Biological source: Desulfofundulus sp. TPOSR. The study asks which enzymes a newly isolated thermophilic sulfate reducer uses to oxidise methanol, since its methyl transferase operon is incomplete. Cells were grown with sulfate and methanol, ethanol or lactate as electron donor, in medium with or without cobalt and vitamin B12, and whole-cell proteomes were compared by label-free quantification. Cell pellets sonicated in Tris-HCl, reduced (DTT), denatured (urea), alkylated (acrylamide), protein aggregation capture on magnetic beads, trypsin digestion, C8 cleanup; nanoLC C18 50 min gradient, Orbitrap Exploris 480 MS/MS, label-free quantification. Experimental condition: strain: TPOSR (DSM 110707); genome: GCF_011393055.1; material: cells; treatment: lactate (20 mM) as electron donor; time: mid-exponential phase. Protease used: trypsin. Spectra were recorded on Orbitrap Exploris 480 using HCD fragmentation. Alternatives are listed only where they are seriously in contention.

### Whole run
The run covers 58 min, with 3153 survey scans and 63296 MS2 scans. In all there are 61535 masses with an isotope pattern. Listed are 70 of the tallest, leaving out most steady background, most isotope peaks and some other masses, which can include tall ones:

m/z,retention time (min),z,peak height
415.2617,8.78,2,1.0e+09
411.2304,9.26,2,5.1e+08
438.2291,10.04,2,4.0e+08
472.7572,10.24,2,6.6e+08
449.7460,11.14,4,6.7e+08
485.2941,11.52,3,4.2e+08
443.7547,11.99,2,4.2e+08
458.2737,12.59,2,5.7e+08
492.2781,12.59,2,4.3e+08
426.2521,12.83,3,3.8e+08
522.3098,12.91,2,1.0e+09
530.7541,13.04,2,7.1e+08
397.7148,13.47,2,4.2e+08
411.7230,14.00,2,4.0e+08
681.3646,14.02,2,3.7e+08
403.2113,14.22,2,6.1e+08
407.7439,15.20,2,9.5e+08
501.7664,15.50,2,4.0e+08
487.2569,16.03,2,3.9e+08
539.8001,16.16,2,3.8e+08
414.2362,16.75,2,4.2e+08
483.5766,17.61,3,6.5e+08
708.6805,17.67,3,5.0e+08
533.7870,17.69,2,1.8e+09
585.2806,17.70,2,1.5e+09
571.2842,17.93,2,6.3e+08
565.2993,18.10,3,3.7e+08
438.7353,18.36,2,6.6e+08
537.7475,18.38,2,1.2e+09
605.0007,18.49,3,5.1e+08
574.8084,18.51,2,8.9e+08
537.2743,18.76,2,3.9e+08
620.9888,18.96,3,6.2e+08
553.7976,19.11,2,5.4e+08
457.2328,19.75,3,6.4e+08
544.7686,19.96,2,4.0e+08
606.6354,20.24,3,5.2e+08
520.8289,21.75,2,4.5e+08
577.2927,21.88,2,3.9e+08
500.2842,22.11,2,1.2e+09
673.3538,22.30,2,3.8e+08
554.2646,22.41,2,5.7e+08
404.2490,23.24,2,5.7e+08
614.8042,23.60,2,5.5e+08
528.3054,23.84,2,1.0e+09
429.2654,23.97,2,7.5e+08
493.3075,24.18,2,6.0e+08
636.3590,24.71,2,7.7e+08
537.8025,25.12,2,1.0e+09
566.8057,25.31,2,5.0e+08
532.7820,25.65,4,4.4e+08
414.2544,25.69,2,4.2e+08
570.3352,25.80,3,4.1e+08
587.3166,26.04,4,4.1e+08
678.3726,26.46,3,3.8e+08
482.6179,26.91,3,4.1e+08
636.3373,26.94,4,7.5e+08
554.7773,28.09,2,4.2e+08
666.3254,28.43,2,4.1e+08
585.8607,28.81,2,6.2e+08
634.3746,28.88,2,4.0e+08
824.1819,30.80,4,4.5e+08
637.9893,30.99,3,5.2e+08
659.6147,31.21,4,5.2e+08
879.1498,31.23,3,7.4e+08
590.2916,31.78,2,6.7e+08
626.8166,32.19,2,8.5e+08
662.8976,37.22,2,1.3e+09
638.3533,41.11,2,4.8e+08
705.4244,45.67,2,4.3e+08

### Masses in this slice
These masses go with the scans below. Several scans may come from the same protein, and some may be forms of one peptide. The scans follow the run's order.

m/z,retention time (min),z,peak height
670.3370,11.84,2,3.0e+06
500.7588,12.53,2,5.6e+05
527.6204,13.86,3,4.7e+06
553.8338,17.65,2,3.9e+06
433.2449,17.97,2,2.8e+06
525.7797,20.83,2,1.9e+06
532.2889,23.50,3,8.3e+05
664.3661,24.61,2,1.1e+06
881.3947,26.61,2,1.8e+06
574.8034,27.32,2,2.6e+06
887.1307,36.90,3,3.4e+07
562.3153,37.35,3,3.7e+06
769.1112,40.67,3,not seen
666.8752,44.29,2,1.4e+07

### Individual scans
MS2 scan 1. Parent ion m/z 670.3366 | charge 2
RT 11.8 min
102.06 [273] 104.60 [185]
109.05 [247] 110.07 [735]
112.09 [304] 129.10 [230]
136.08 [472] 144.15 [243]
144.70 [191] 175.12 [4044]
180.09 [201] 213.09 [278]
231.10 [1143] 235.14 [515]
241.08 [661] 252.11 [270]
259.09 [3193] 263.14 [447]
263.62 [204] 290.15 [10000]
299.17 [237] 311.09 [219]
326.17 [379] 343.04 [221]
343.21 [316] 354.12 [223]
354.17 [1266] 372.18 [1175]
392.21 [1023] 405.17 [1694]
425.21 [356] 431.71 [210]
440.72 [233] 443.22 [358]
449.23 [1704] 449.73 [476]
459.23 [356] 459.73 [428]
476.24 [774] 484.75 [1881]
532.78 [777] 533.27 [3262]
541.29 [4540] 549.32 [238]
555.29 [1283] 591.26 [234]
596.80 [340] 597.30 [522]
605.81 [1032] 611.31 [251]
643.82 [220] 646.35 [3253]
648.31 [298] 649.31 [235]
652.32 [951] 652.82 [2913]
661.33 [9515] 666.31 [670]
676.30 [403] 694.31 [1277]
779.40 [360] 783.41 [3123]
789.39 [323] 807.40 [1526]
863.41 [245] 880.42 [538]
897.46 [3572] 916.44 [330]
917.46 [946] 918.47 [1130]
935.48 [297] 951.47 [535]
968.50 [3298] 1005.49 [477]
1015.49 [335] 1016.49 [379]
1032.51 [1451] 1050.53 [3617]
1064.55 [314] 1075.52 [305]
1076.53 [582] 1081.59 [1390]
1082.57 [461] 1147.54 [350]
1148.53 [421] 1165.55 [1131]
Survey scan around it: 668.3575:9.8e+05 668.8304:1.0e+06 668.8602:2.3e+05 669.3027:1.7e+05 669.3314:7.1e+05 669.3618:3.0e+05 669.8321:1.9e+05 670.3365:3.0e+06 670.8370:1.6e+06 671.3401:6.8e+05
Best candidate: EELANHLKDDR
Conf.: very high
Could also be: none found
Annotation: [(290.15, "y2"), (661.33, "parent-H2O^2"), (541.29, "y9^2"), (175.12, "y1"), (1050.53, "b9"), (897.46, "y7"), (968.50, "y8"), (533.27, "y4"), (646.35, "y5"), (259.09, "b2"), (783.41, "y6"), (484.75, "y8^2"), (449.23, "y7^2"), (405.17, "y3"), (807.40, "b7"), (1032.51, "b9-H2O"), (1081.59, "y9"), (694.31, "b6"), (354.17, "b3-H2O"), (372.18, "b3"), (231.10, "a2"), (1165.55, "b10"), (918.47, "b8-NH3"), (605.81, "y10^2"), (392.21, "y6^2"), (532.78, "y9-NH3^2"), (476.24, "y8-NH3^2"), (110.07, "H immonium"), (241.08, "b2-H2O"), (880.42, "y7-NH3"), (951.47, "y8-NH3"), (597.30, "y10-NH3^2"), (1148.53, "b10-NH3"), (676.30, "b6-H2O"), (779.40, "a7"), (443.22, "b4"), (425.21, "b4-H2O"), (1147.54, "b10-H2O"), (789.39, "b7-H2O"), (1064.55, "y9-NH3"), (112.09, "R-NH3 immonium"), (102.06, "a1"), (252.11, "NH internal"), (299.17, "LAN internal"), (440.72, "y7-NH3^2")]

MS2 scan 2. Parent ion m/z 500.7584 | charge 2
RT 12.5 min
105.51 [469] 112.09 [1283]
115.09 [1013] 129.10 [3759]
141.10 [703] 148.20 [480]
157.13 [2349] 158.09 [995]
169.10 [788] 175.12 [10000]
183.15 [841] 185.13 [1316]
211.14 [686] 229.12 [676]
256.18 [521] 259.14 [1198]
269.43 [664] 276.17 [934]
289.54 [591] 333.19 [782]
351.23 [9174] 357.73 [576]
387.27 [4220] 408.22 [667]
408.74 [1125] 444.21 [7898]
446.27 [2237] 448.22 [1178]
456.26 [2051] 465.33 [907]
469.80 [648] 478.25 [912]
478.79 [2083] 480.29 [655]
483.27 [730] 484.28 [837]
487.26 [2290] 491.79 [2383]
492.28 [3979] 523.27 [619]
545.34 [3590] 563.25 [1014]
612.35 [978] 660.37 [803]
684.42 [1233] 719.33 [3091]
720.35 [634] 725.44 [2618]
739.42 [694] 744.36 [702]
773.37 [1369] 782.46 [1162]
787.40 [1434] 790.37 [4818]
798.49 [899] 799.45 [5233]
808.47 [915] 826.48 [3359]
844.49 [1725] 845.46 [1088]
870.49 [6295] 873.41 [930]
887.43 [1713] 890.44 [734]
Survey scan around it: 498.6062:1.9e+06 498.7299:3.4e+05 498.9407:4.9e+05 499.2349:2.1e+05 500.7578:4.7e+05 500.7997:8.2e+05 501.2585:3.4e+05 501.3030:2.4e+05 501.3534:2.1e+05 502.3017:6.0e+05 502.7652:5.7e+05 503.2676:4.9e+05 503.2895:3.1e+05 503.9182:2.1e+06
Best candidate: IPAGVDDGTR
Conf.: very high
Could also be: none found
Annotation: [(175.12, "y1"), (444.21, "y9^2"), (790.37, "y8"), (719.33, "y7"), (887.43, "y9"), (112.09, "R-NH3 immonium"), (259.14, "y2-NH3"), (448.22, "y4"), (563.25, "y5"), (158.09, "y1-NH3"), (276.17, "y2"), (183.15, "a2"), (333.19, "y3"), (211.14, "b2")]

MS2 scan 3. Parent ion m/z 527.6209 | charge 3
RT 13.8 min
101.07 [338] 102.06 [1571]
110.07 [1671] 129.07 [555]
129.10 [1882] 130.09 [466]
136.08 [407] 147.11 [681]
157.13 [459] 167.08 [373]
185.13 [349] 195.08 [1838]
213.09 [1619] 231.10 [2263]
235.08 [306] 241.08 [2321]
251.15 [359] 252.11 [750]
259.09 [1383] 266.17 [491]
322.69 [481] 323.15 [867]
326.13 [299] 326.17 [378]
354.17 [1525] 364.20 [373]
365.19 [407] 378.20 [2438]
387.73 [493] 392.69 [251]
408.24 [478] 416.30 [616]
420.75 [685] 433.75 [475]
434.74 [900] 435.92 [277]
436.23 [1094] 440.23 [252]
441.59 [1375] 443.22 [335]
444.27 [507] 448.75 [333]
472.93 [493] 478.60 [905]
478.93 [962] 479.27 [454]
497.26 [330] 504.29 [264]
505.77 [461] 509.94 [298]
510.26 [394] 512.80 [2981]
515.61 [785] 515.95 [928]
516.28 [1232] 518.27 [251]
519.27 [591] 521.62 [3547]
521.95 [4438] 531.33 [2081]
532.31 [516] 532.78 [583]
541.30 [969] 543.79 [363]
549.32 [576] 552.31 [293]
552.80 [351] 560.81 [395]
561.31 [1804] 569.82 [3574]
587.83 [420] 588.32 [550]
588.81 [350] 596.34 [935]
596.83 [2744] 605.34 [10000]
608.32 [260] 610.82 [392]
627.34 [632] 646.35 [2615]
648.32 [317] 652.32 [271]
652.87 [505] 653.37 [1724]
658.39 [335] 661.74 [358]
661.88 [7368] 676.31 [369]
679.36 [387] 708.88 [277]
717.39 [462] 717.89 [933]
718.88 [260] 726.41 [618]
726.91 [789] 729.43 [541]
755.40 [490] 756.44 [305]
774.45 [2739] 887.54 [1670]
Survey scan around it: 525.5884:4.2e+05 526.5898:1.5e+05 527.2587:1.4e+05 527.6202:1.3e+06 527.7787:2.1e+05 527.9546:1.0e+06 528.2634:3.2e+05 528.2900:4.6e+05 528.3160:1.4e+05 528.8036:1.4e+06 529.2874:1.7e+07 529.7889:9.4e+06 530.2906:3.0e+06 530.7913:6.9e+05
Compared with scan 1, the neutral mass is about 241.18 Da heavier. The peaks in common include that scan's b2 and b4. Moved by the same mass: scan 1's y1 to 416.30 (y3 here), y2 to 531.33 (y4 here), y3 to 646.35 (y5 here), y4 to 774.45 (y6 here), y5 to 887.54 (y7 here).
Best candidate: EELANHLKDDR[Methyl]VK
Conf.: moderate
Could also be: EELANHLKDD[Methyl]RVK, very low
Same sequence; the site is what is uncertain.
Annotation under the best match: [(605.34, "y10^2"), (661.88, "y11^2"), (521.95, "parent-NH3^3"), (569.82, "y9^2"), (521.62, "parent-H2O^3"), (512.80, "y8^2"), (596.83, "y10-NH3^2"), (774.45, "y6"), (646.35, "y5"), (241.08, "b2-H2O"), (231.10, "a2"), (531.33, "y4"), (129.10, "y1-H2O"), (561.31, "y9-NH3^2"), (653.37, "y11-NH3^2"), (110.07, "H immonium"), (887.54, "y7"), (102.06, "a1"), (354.17, "b3-H2O"), (259.09, "b2"), (441.59, "y11^3"), (436.23, "LANH internal"), (596.34, "y10-H2O^2"), (717.89, "y12-NH3^2"), (323.15, "ANH internal"), (726.91, "y12^2 13C"), (252.11, "NH internal"), (147.11, "y1"), (726.41, "y12^2"), (416.30, "y3"), (444.27, "y7^2"), (652.87, "y11-H2O^2"), (387.73, "y6^2"), (266.17, "y4^2"), (130.09, "y1-NH3"), (717.39, "y12-H2O^2"), (157.13, "LA-CO internal"), (365.19, "NHL internal"), (560.81, "y9-H2O^2"), (676.31, "b6-H2O"), (251.15, "HL internal"), (185.13, "LA internal"), (443.22, "b4"), (756.44, "y6-H2O"), (708.88, "b12-H2O^2"), (504.29, "y8-NH3^2")]

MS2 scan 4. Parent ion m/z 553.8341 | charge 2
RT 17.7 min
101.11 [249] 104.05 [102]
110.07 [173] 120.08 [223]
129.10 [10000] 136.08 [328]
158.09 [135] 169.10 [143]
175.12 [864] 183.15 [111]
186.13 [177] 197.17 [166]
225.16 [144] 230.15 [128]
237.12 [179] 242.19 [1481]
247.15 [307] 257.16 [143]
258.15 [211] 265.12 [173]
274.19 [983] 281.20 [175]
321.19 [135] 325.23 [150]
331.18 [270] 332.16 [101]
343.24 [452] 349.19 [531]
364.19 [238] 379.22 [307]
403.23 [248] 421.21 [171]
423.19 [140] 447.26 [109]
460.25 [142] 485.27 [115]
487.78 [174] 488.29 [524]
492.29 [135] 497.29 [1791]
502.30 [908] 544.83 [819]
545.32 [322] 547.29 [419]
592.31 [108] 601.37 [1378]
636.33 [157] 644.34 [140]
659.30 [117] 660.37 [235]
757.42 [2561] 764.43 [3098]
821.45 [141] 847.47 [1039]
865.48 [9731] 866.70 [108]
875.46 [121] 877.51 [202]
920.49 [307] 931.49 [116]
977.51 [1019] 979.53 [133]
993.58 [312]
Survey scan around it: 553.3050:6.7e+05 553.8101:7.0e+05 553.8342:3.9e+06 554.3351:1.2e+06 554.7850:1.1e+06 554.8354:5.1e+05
Best candidate: IKTYVVEVR
Conf.: very high
Could also be: none found
Annotation: [(865.48, "y7"), (764.43, "y6"), (497.29, "y8^2"), (242.19, "b2"), (601.37, "y5"), (847.47, "y7-H2O"), (274.19, "y2"), (502.30, "y4"), (175.12, "y1"), (544.83, "parent-H2O^2"), (488.29, "b4-H2O"), (343.24, "b3"), (136.08, "Y immonium"), (545.32, "parent-NH3^2"), (993.58, "y8"), (101.11, "K immonium"), (403.23, "y3"), (364.19, "TYV internal"), (237.12, "TY-CO internal"), (265.12, "TY internal"), (325.23, "b3-H2O"), (225.16, "b2-NH3"), (257.16, "y2-NH3"), (492.29, "KTYV internal"), (158.09, "y1-NH3"), (230.15, "KT internal"), (485.27, "y4-NH3")]

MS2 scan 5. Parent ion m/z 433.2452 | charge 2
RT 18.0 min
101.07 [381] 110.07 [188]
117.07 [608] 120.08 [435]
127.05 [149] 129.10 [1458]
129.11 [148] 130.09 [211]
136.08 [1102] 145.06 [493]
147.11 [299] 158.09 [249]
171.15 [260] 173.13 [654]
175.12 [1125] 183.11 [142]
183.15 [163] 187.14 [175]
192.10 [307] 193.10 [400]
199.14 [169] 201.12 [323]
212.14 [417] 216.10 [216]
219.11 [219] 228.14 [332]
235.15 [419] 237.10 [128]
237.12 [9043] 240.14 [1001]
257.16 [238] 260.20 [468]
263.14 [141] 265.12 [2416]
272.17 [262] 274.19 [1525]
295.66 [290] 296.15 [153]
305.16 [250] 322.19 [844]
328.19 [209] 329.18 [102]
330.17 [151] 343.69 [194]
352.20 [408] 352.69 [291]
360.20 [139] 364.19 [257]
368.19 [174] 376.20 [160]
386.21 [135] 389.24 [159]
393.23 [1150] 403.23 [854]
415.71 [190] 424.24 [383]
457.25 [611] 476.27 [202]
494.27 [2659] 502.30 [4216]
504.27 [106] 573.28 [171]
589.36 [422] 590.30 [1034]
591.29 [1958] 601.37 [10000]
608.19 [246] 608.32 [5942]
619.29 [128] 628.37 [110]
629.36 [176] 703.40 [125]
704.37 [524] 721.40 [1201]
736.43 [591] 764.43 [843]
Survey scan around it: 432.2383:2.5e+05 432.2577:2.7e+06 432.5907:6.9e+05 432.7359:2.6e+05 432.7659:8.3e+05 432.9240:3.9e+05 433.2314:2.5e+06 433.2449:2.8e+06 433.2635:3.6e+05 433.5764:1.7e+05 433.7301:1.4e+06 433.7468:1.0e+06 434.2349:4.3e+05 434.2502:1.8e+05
Against scan 4, the neutral mass is about 241.18 Da lighter. Shared peaks include scan 4's y1, y2, y3, y4, y5 and y6.
Best candidate: TYVVEVR
Conf.: very high
Could also be: none found
Annotation: [(601.37, "y5"), (237.12, "a2"), (502.30, "y4"), (265.12, "b2"), (274.19, "y2"), (175.12, "y1"), (136.08, "Y immonium"), (403.23, "y3"), (764.43, "y6"), (235.15, "YV-CO internal"), (424.24, "parent-H2O^2"), (171.15, "VV-CO internal"), (364.19, "b3"), (158.09, "y1-NH3"), (257.16, "y2-NH3"), (328.19, "VVE internal"), (199.14, "VV internal"), (129.11, "R immonium"), (263.14, "YV internal"), (386.21, "y3-NH3")]

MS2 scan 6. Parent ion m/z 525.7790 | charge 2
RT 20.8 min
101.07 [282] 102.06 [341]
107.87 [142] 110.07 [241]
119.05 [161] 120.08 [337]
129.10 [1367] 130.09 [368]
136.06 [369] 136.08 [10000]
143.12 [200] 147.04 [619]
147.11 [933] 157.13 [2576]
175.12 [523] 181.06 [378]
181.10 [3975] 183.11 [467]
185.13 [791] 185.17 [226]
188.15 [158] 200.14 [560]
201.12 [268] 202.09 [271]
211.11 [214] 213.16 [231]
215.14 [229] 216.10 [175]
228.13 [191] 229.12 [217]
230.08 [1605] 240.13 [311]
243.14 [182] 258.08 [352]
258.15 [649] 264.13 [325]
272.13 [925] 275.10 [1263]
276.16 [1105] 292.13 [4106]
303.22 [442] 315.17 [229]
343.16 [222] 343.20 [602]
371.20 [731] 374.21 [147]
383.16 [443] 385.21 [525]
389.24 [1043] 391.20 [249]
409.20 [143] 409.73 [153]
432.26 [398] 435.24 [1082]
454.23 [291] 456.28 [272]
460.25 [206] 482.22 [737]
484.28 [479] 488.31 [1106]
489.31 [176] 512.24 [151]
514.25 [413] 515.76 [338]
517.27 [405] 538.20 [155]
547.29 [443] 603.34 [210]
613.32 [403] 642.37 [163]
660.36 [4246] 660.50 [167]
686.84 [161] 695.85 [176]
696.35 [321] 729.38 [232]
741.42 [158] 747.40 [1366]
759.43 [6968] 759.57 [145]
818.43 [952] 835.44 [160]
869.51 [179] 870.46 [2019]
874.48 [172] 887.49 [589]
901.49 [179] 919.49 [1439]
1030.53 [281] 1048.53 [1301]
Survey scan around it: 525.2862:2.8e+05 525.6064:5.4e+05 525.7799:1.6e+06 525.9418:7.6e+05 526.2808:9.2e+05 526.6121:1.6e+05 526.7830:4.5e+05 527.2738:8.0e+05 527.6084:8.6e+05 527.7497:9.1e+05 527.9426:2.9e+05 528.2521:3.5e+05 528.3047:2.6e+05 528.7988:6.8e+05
Best candidate: YQVGDVIEK
Conf.: very high
Could also be: none found
Annotation: [(136.08, "Y immonium"), (759.43, "y7"), (660.36, "y6"), (292.13, "b2"), (870.46, "y8-NH3"), (129.10, "y1-H2O"), (275.10, "b2-NH3"), (488.31, "y4"), (276.16, "y2"), (435.24, "y8-H2O^2"), (389.24, "y3"), (147.11, "y1"), (272.13, "VGD internal"), (371.20, "VGDV internal"), (258.15, "y2-H2O"), (887.49, "y8"), (200.14, "QV-CO internal"), (385.21, "GDVI internal"), (517.27, "parent-NH3^2"), (130.09, "y1-NH3"), (102.06, "E immonium"), (264.13, "a2"), (101.07, "Q immonium"), (391.20, "b3"), (213.16, "VI internal"), (215.14, "IE-CO internal"), (185.17, "VI-CO internal"), (603.34, "y5"), (228.13, "QV internal"), (243.14, "IE internal"), (741.42, "y7-H2O")]

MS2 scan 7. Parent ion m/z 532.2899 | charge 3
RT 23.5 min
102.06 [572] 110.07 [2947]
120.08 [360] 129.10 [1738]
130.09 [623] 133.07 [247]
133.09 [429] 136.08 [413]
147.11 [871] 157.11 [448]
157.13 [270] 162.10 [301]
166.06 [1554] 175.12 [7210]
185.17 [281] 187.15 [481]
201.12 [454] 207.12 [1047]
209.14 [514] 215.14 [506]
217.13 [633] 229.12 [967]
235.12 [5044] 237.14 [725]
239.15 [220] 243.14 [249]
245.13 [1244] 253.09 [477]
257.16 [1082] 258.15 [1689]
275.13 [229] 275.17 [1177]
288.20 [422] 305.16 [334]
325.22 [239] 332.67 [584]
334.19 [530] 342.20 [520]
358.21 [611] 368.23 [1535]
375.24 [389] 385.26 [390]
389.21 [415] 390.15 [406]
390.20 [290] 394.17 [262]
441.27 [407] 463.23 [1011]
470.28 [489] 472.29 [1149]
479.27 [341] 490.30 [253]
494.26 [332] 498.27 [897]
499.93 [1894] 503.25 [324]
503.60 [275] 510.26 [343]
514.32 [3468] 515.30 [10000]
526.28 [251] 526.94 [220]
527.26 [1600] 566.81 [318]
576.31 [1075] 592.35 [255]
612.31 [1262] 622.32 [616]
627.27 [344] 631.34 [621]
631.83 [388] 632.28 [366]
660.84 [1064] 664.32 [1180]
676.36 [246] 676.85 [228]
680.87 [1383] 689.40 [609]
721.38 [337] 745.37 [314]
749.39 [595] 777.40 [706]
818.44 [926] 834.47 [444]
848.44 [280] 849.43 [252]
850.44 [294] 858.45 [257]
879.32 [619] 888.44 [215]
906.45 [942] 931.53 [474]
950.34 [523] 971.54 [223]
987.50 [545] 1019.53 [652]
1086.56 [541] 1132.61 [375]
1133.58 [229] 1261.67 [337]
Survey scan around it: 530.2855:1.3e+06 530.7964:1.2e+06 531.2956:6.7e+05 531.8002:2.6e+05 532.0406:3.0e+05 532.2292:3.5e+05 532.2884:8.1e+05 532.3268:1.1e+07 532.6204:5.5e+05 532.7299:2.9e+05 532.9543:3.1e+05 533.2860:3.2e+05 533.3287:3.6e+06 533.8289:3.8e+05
Best candidate: PHVEIIELHHDQK
Conf.: high
Could also be: none found
Annotation: [(235.12, "b2"), (110.07, "H immonium"), (499.93, "y12^3"), (129.10, "y1-H2O"), (258.15, "y2-NH3"), (527.26, "y4"), (680.87, "y11^2"), (664.32, "y5"), (275.17, "y2"), (257.16, "y2-H2O"), (576.31, "b5"), (660.84, "b11^2"), (207.12, "a2"), (463.23, "b4"), (906.45, "y7"), (818.44, "b7"), (147.11, "y1"), (777.40, "y6"), (1019.53, "y8"), (130.09, "y1-NH3"), (631.34, "y10^2"), (622.32, "y10-H2O^2"), (689.40, "b6"), (749.39, "y12^2"), (332.67, "y5^2"), (102.06, "E immonium"), (334.19, "b3"), (342.20, "VEI internal"), (931.53, "b8"), (389.21, "y6^2"), (390.15, "HHD internal"), (1132.61, "y9"), (510.26, "y8^2"), (479.27, "HVEI internal"), (1261.67, "y10"), (566.81, "y9^2"), (390.20, "y3"), (526.28, "parent-H2O^3"), (888.44, "y7-H2O")]

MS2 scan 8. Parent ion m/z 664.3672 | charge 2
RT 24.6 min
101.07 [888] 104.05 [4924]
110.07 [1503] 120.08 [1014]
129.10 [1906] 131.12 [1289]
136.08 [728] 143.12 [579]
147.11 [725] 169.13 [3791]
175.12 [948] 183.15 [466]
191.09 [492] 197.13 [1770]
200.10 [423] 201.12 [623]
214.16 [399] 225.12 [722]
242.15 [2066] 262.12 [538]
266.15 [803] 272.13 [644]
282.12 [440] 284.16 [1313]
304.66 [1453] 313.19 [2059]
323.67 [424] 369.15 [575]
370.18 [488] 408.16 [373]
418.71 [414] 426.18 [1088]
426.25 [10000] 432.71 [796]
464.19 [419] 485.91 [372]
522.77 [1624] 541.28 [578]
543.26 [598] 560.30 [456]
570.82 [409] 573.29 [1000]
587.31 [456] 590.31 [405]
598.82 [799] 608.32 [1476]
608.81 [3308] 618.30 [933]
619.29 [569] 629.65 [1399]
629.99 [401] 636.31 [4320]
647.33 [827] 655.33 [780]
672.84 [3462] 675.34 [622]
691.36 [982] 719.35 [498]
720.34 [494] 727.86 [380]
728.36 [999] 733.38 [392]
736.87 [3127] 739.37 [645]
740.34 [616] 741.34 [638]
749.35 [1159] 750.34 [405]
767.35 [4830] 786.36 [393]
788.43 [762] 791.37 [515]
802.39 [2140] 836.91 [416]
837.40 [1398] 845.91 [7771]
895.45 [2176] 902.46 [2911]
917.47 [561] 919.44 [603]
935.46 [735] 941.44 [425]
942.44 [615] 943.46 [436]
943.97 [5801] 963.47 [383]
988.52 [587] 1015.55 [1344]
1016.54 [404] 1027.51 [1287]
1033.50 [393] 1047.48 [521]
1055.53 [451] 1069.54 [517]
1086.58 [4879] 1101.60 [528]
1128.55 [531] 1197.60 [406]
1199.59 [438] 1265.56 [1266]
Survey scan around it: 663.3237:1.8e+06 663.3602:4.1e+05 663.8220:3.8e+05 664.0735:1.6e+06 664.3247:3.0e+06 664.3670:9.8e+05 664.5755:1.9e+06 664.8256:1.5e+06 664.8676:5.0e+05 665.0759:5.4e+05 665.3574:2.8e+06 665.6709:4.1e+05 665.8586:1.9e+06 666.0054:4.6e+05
Best candidate: IQAIVNELNGEK
Conf.: high
Could also be: none found
Annotation: [(1086.58, "y10"), (902.46, "y8"), (242.15, "b2"), (313.19, "b3"), (129.10, "y1-H2O"), (1015.55, "y9"), (101.07, "Q immonium"), (598.82, "y11-H2O^2"), (147.11, "y1"), (225.12, "b2-NH3"), (214.16, "a2"), (786.36, "y7-NH3")]
Likely co-fragmented peptide: GSHSGPLMPVSM[Oxidation]QQATPSRFDGPPR, 4+, precursor 664.07. Ions: y1 175.12, b3 282.12, b4 369.15, b5 426.18, y4 426.25, y5 541.28, b7 636.31, b8 767.35, b10 963.47

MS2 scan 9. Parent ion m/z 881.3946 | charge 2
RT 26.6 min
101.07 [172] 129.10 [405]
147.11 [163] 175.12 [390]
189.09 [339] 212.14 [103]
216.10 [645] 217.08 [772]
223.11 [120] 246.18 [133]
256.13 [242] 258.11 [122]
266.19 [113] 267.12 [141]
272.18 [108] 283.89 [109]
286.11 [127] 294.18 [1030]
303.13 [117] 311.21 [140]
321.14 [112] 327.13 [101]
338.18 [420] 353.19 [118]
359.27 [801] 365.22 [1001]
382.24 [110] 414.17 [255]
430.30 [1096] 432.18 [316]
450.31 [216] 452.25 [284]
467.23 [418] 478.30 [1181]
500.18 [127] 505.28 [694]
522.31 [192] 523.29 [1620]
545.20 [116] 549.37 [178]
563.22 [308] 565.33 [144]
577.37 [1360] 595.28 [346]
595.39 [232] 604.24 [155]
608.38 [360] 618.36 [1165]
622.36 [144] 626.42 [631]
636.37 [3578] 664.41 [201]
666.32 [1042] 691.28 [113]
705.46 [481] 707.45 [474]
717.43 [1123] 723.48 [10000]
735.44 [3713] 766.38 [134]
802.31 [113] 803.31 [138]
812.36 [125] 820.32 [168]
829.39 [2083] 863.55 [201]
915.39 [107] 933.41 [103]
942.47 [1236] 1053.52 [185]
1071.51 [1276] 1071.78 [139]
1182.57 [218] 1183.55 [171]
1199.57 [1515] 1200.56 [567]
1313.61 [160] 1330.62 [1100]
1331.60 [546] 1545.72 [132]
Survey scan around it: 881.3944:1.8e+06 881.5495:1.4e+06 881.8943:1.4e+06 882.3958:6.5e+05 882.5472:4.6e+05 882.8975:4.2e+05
Best candidate: SESQMQEIYAQEYR
Conf.: very high
Could also be: none found
Annotation: [(829.39, "y6"), (1199.57, "y9"), (1071.51, "y8"), (942.47, "y7"), (1330.62, "y10"), (666.32, "y5"), (217.08, "b2"), (338.18, "y2"), (467.23, "y3"), (175.12, "y1"), (595.28, "y4"), (189.09, "a2"), (432.18, "b4"), (563.22, "b5"), (414.17, "b4-H2O"), (1053.52, "y8-H2O"), (101.07, "Q immonium"), (820.32, "b7"), (1545.72, "y12"), (286.11, "b3-H2O"), (812.36, "y6-NH3"), (545.20, "b5-H2O"), (802.31, "b7-H2O"), (691.28, "b6"), (915.39, "b8-H2O"), (933.41, "b8")]

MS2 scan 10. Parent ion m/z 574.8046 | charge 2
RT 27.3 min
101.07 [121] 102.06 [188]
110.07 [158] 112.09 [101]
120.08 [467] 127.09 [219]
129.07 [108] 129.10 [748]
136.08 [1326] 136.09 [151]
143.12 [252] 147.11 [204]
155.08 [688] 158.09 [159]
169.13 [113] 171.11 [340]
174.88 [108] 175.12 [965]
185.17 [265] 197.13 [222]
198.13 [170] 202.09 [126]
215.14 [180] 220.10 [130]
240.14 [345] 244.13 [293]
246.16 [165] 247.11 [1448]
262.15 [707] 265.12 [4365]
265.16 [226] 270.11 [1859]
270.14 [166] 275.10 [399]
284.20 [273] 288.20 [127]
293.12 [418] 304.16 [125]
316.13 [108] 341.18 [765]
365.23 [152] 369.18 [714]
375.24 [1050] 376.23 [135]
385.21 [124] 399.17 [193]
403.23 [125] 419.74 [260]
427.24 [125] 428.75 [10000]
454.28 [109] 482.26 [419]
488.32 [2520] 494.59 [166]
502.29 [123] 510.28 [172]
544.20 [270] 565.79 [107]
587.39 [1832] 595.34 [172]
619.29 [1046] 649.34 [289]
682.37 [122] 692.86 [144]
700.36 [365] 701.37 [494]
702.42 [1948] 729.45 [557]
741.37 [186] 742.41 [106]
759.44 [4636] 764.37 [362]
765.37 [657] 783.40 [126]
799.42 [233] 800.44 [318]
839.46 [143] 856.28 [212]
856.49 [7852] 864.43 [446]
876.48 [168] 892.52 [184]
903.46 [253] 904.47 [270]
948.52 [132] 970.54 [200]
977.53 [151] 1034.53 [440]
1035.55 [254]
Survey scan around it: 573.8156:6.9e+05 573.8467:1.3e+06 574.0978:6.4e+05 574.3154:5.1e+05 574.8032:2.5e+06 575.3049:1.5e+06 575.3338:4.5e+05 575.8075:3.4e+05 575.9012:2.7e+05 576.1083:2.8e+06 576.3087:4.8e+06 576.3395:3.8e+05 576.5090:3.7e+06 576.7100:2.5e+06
Best candidate: EYPGDVLISR
Conf.: very high
Could also be: none found
Annotation: [(428.75, "y8^2"), (856.49, "y8"), (759.44, "y7"), (265.12, "a2"), (488.32, "y4"), (702.42, "y6"), (270.11, "PGD internal"), (587.39, "y5"), (136.08, "Y immonium"), (375.24, "y3"), (175.12, "y1"), (369.18, "PGDV internal"), (262.15, "y2"), (155.08, "PG internal"), (482.26, "PGDVL internal"), (293.12, "b2"), (275.10, "b2-H2O"), (544.20, "b5-H2O"), (419.74, "y8-H2O^2"), (127.09, "PG-CO internal"), (102.06, "a1"), (510.28, "y9^2"), (158.09, "y1-NH3"), (839.46, "y8-NH3"), (385.21, "GDVL internal"), (742.41, "y7-NH3"), (112.09, "R-NH3 immonium")]

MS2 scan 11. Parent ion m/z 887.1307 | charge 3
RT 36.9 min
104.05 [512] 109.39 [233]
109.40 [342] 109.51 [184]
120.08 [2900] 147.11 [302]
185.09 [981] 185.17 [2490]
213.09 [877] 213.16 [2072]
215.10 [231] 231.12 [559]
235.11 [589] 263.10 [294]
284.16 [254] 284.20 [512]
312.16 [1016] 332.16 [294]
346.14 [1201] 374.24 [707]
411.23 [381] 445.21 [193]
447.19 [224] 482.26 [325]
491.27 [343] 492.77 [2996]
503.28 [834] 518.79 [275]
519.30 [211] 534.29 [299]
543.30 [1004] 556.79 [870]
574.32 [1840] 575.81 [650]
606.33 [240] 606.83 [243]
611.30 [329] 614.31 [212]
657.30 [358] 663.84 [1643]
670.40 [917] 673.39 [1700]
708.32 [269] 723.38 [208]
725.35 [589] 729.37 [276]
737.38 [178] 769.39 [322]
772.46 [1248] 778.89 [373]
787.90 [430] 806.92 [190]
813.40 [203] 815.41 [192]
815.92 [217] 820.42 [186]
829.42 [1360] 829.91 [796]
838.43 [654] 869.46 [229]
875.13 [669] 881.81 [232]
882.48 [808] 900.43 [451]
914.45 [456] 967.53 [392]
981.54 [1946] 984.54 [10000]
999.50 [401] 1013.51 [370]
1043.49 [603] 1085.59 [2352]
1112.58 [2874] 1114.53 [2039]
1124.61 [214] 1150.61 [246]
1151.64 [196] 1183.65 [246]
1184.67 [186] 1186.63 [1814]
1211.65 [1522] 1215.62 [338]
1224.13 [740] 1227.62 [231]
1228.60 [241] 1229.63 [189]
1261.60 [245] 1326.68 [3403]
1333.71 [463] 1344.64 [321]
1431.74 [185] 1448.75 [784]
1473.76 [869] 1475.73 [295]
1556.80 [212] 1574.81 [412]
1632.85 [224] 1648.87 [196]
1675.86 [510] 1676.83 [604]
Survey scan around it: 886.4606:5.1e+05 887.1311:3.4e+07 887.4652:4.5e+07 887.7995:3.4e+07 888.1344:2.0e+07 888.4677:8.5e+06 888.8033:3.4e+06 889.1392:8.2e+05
Best candidate: VLAETRPDVMVDFTTPDVVAENIK
Conf.: very high
Could also be: none found
Annotation: [(984.54, "y9"), (1326.68, "b12"), (492.77, "y9^2"), (120.08, "F immonium"), (1112.58, "b10"), (185.17, "a2"), (1085.59, "y10"), (213.16, "b2"), (981.54, "b9"), (574.32, "y5"), (1186.63, "y11"), (673.39, "y6"), (663.84, "b12^2"), (1211.65, "b11"), (829.42, "b15-H2O^2"), (772.46, "y7"), (312.16, "PDV internal"), (543.30, "y10^2"), (185.09, "PD-CO internal"), (670.40, "b6"), (213.09, "PD internal"), (556.79, "b10^2"), (1473.76, "b13"), (503.28, "y4"), (882.48, "b8"), (829.91, "b15-NH3^2"), (1448.75, "y13"), (1224.13, "y22^2"), (374.24, "y3"), (838.43, "b15^2"), (235.11, "DF-CO internal"), (231.12, "VM internal"), (104.05, "M immonium"), (284.20, "b3"), (1675.86, "b15"), (1333.71, "y12"), (787.90, "b14^2"), (1574.81, "b14"), (967.53, "y9-NH3"), (411.23, "PDVV internal"), (778.89, "b14-H2O^2"), (657.30, "PDVMVD internal"), (491.27, "b9^2"), (1215.62, "y22-NH3^2"), (482.26, "b9-H2O^2"), (147.11, "y1"), (534.29, "y10-H2O^2"), (263.10, "DF internal"), (1183.65, "a11"), (606.33, "b11^2"), (215.10, "DV internal"), (869.46, "y8-H2O"), (1556.80, "b14-H2O"), (445.21, "DVMV internal"), (737.38, "b13^2")]

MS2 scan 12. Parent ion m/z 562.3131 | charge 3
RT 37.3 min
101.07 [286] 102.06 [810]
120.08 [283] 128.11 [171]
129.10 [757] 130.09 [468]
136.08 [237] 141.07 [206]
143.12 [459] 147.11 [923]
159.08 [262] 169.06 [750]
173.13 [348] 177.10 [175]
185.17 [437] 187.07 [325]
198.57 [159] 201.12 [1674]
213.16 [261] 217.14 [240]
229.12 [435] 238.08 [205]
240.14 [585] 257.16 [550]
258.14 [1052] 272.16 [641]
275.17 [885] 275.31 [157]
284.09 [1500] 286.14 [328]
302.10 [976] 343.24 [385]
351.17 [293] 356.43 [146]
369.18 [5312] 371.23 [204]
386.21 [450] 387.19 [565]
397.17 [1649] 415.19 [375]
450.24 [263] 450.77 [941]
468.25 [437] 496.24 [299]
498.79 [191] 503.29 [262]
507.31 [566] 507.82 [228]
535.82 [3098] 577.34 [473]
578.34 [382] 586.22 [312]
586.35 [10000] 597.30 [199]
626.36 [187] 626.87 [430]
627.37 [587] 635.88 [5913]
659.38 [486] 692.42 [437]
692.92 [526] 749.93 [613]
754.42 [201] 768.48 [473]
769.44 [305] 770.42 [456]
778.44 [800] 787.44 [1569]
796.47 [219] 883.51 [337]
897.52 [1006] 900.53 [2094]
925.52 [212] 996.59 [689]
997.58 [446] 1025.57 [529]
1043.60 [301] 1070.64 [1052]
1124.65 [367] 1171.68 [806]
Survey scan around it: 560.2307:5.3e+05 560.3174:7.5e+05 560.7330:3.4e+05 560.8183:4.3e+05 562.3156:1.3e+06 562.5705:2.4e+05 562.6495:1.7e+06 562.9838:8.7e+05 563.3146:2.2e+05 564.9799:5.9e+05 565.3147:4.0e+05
Best candidate: unknown

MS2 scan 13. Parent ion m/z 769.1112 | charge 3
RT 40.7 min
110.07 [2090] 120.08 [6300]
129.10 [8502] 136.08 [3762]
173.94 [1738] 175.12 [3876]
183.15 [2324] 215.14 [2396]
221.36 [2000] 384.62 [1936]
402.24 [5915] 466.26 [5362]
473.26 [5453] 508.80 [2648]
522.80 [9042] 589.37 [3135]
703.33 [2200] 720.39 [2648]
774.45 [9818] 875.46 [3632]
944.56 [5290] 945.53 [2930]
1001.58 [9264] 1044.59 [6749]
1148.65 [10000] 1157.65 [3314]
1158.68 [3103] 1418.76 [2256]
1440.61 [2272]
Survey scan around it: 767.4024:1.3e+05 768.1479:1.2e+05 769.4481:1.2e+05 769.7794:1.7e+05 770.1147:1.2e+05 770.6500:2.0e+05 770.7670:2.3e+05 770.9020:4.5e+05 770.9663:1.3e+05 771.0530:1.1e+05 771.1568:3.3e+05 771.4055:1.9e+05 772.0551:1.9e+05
Best candidate: LPGLVAHQEVIFGGLGQTLSIR
Conf.: high
Could also be: none found
Annotation: [(1148.65, "y11"), (774.45, "y7"), (1001.58, "y10"), (522.80, "b10^2"), (1044.59, "b10"), (120.08, "F immonium"), (473.26, "b9^2"), (944.56, "y9"), (175.12, "y1"), (589.37, "y5"), (945.53, "b9"), (215.14, "TL internal"), (183.15, "a2"), (110.07, "H immonium")]

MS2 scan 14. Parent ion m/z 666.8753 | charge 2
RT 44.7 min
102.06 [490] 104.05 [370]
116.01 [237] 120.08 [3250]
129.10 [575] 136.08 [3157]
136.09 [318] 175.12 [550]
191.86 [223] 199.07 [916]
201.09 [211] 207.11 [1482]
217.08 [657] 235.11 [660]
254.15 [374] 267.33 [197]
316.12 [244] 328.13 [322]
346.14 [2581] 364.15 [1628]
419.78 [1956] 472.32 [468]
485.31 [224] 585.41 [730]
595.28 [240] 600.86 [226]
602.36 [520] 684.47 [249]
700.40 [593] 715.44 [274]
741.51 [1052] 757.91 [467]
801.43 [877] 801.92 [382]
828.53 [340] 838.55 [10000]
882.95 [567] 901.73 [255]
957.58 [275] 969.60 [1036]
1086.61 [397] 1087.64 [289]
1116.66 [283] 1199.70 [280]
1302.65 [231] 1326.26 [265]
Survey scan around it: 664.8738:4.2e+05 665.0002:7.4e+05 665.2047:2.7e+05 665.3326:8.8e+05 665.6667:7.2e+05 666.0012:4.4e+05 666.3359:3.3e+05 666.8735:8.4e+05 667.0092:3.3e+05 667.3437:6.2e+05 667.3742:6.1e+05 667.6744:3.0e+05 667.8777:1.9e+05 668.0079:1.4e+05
Best candidate: ESFMPGVLLAIR
Conf.: very high
Could also be: none found
Annotation: [(838.55, "y8"), (120.08, "F immonium"), (346.14, "b3-H2O"), (419.78, "y8^2"), (364.15, "b3"), (741.51, "y7"), (969.60, "y9"), (199.07, "b2-H2O"), (585.41, "y5"), (217.08, "b2"), (175.12, "y1"), (102.06, "a1"), (472.32, "y4"), (254.15, "PGV internal"), (104.05, "M immonium"), (1116.66, "y10"), (485.31, "y9^2")]
Likely co-fragmented peptide: YAYSDAELEEILKEIGR, 3+, precursor 667.01. Ions: b2 235.11, y5 602.36, y7 828.53, y8 957.58, y9 1086.61, y10 1199.70

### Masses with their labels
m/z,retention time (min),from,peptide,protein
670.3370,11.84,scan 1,EELANHLKDDR,MobA-like NTP transferase domain-containing protein (A0A1M6CUV4)
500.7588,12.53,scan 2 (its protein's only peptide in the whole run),IPAGVDDGTR,dnaJ (rests on one peptide)
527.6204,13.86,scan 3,EELANHLKDDR[Methyl]VK (site uncertain),MobA-like NTP transferase domain-containing protein (A0A1M6CUV4)
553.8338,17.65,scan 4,IKTYVVEVR,nusA
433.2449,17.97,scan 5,TYVVEVR,nusA
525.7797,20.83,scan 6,YQVGDVIEK,nusA
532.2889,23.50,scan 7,PHVEIIELHHDQK,dapB
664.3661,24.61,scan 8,IQAIVNELNGEK,nusA
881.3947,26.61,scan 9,SESQMQEIYAQEYR,nusA
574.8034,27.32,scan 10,EYPGDVLISR,hemC
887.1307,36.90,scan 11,VLAETRPDVMVDFTTPDVVAENIK,dapB
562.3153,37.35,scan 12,not assigned,-
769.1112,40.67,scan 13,LPGLVAHQEVIFGGLGQTLSIR,dapB
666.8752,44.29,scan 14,ESFMPGVLLAIR,dapB

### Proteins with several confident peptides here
- Scans 1 and 3: 2 peptides of MobA-like NTP transferase domain-containing protein (SAMN02745219_00759, A0A1M6CUV4, Desulfofundulus thermosubterraneus). These scans cover residues 59-71 of its 253 residues.
- Scans 4, 5, 6, 8 and 9: 5 peptides of Transcription termination/antitermination protein NusA (nusA, A0A1M6B4K7, Desulfofundulus thermosubterraneus). These scans cover residues 87-95, 178-186, 258-269 and 339-352 of its 361 residues.
- Scans 7, 11, 13 and 14: 4 peptides of 4-hydroxy-tetrahydrodipicolinate reductase (dapB, A0A1M6B6A5, Desulfofundulus thermosubterraneus). These scans cover residues 50-73, 133-145, 197-218 and 225-236 of its 254 residues.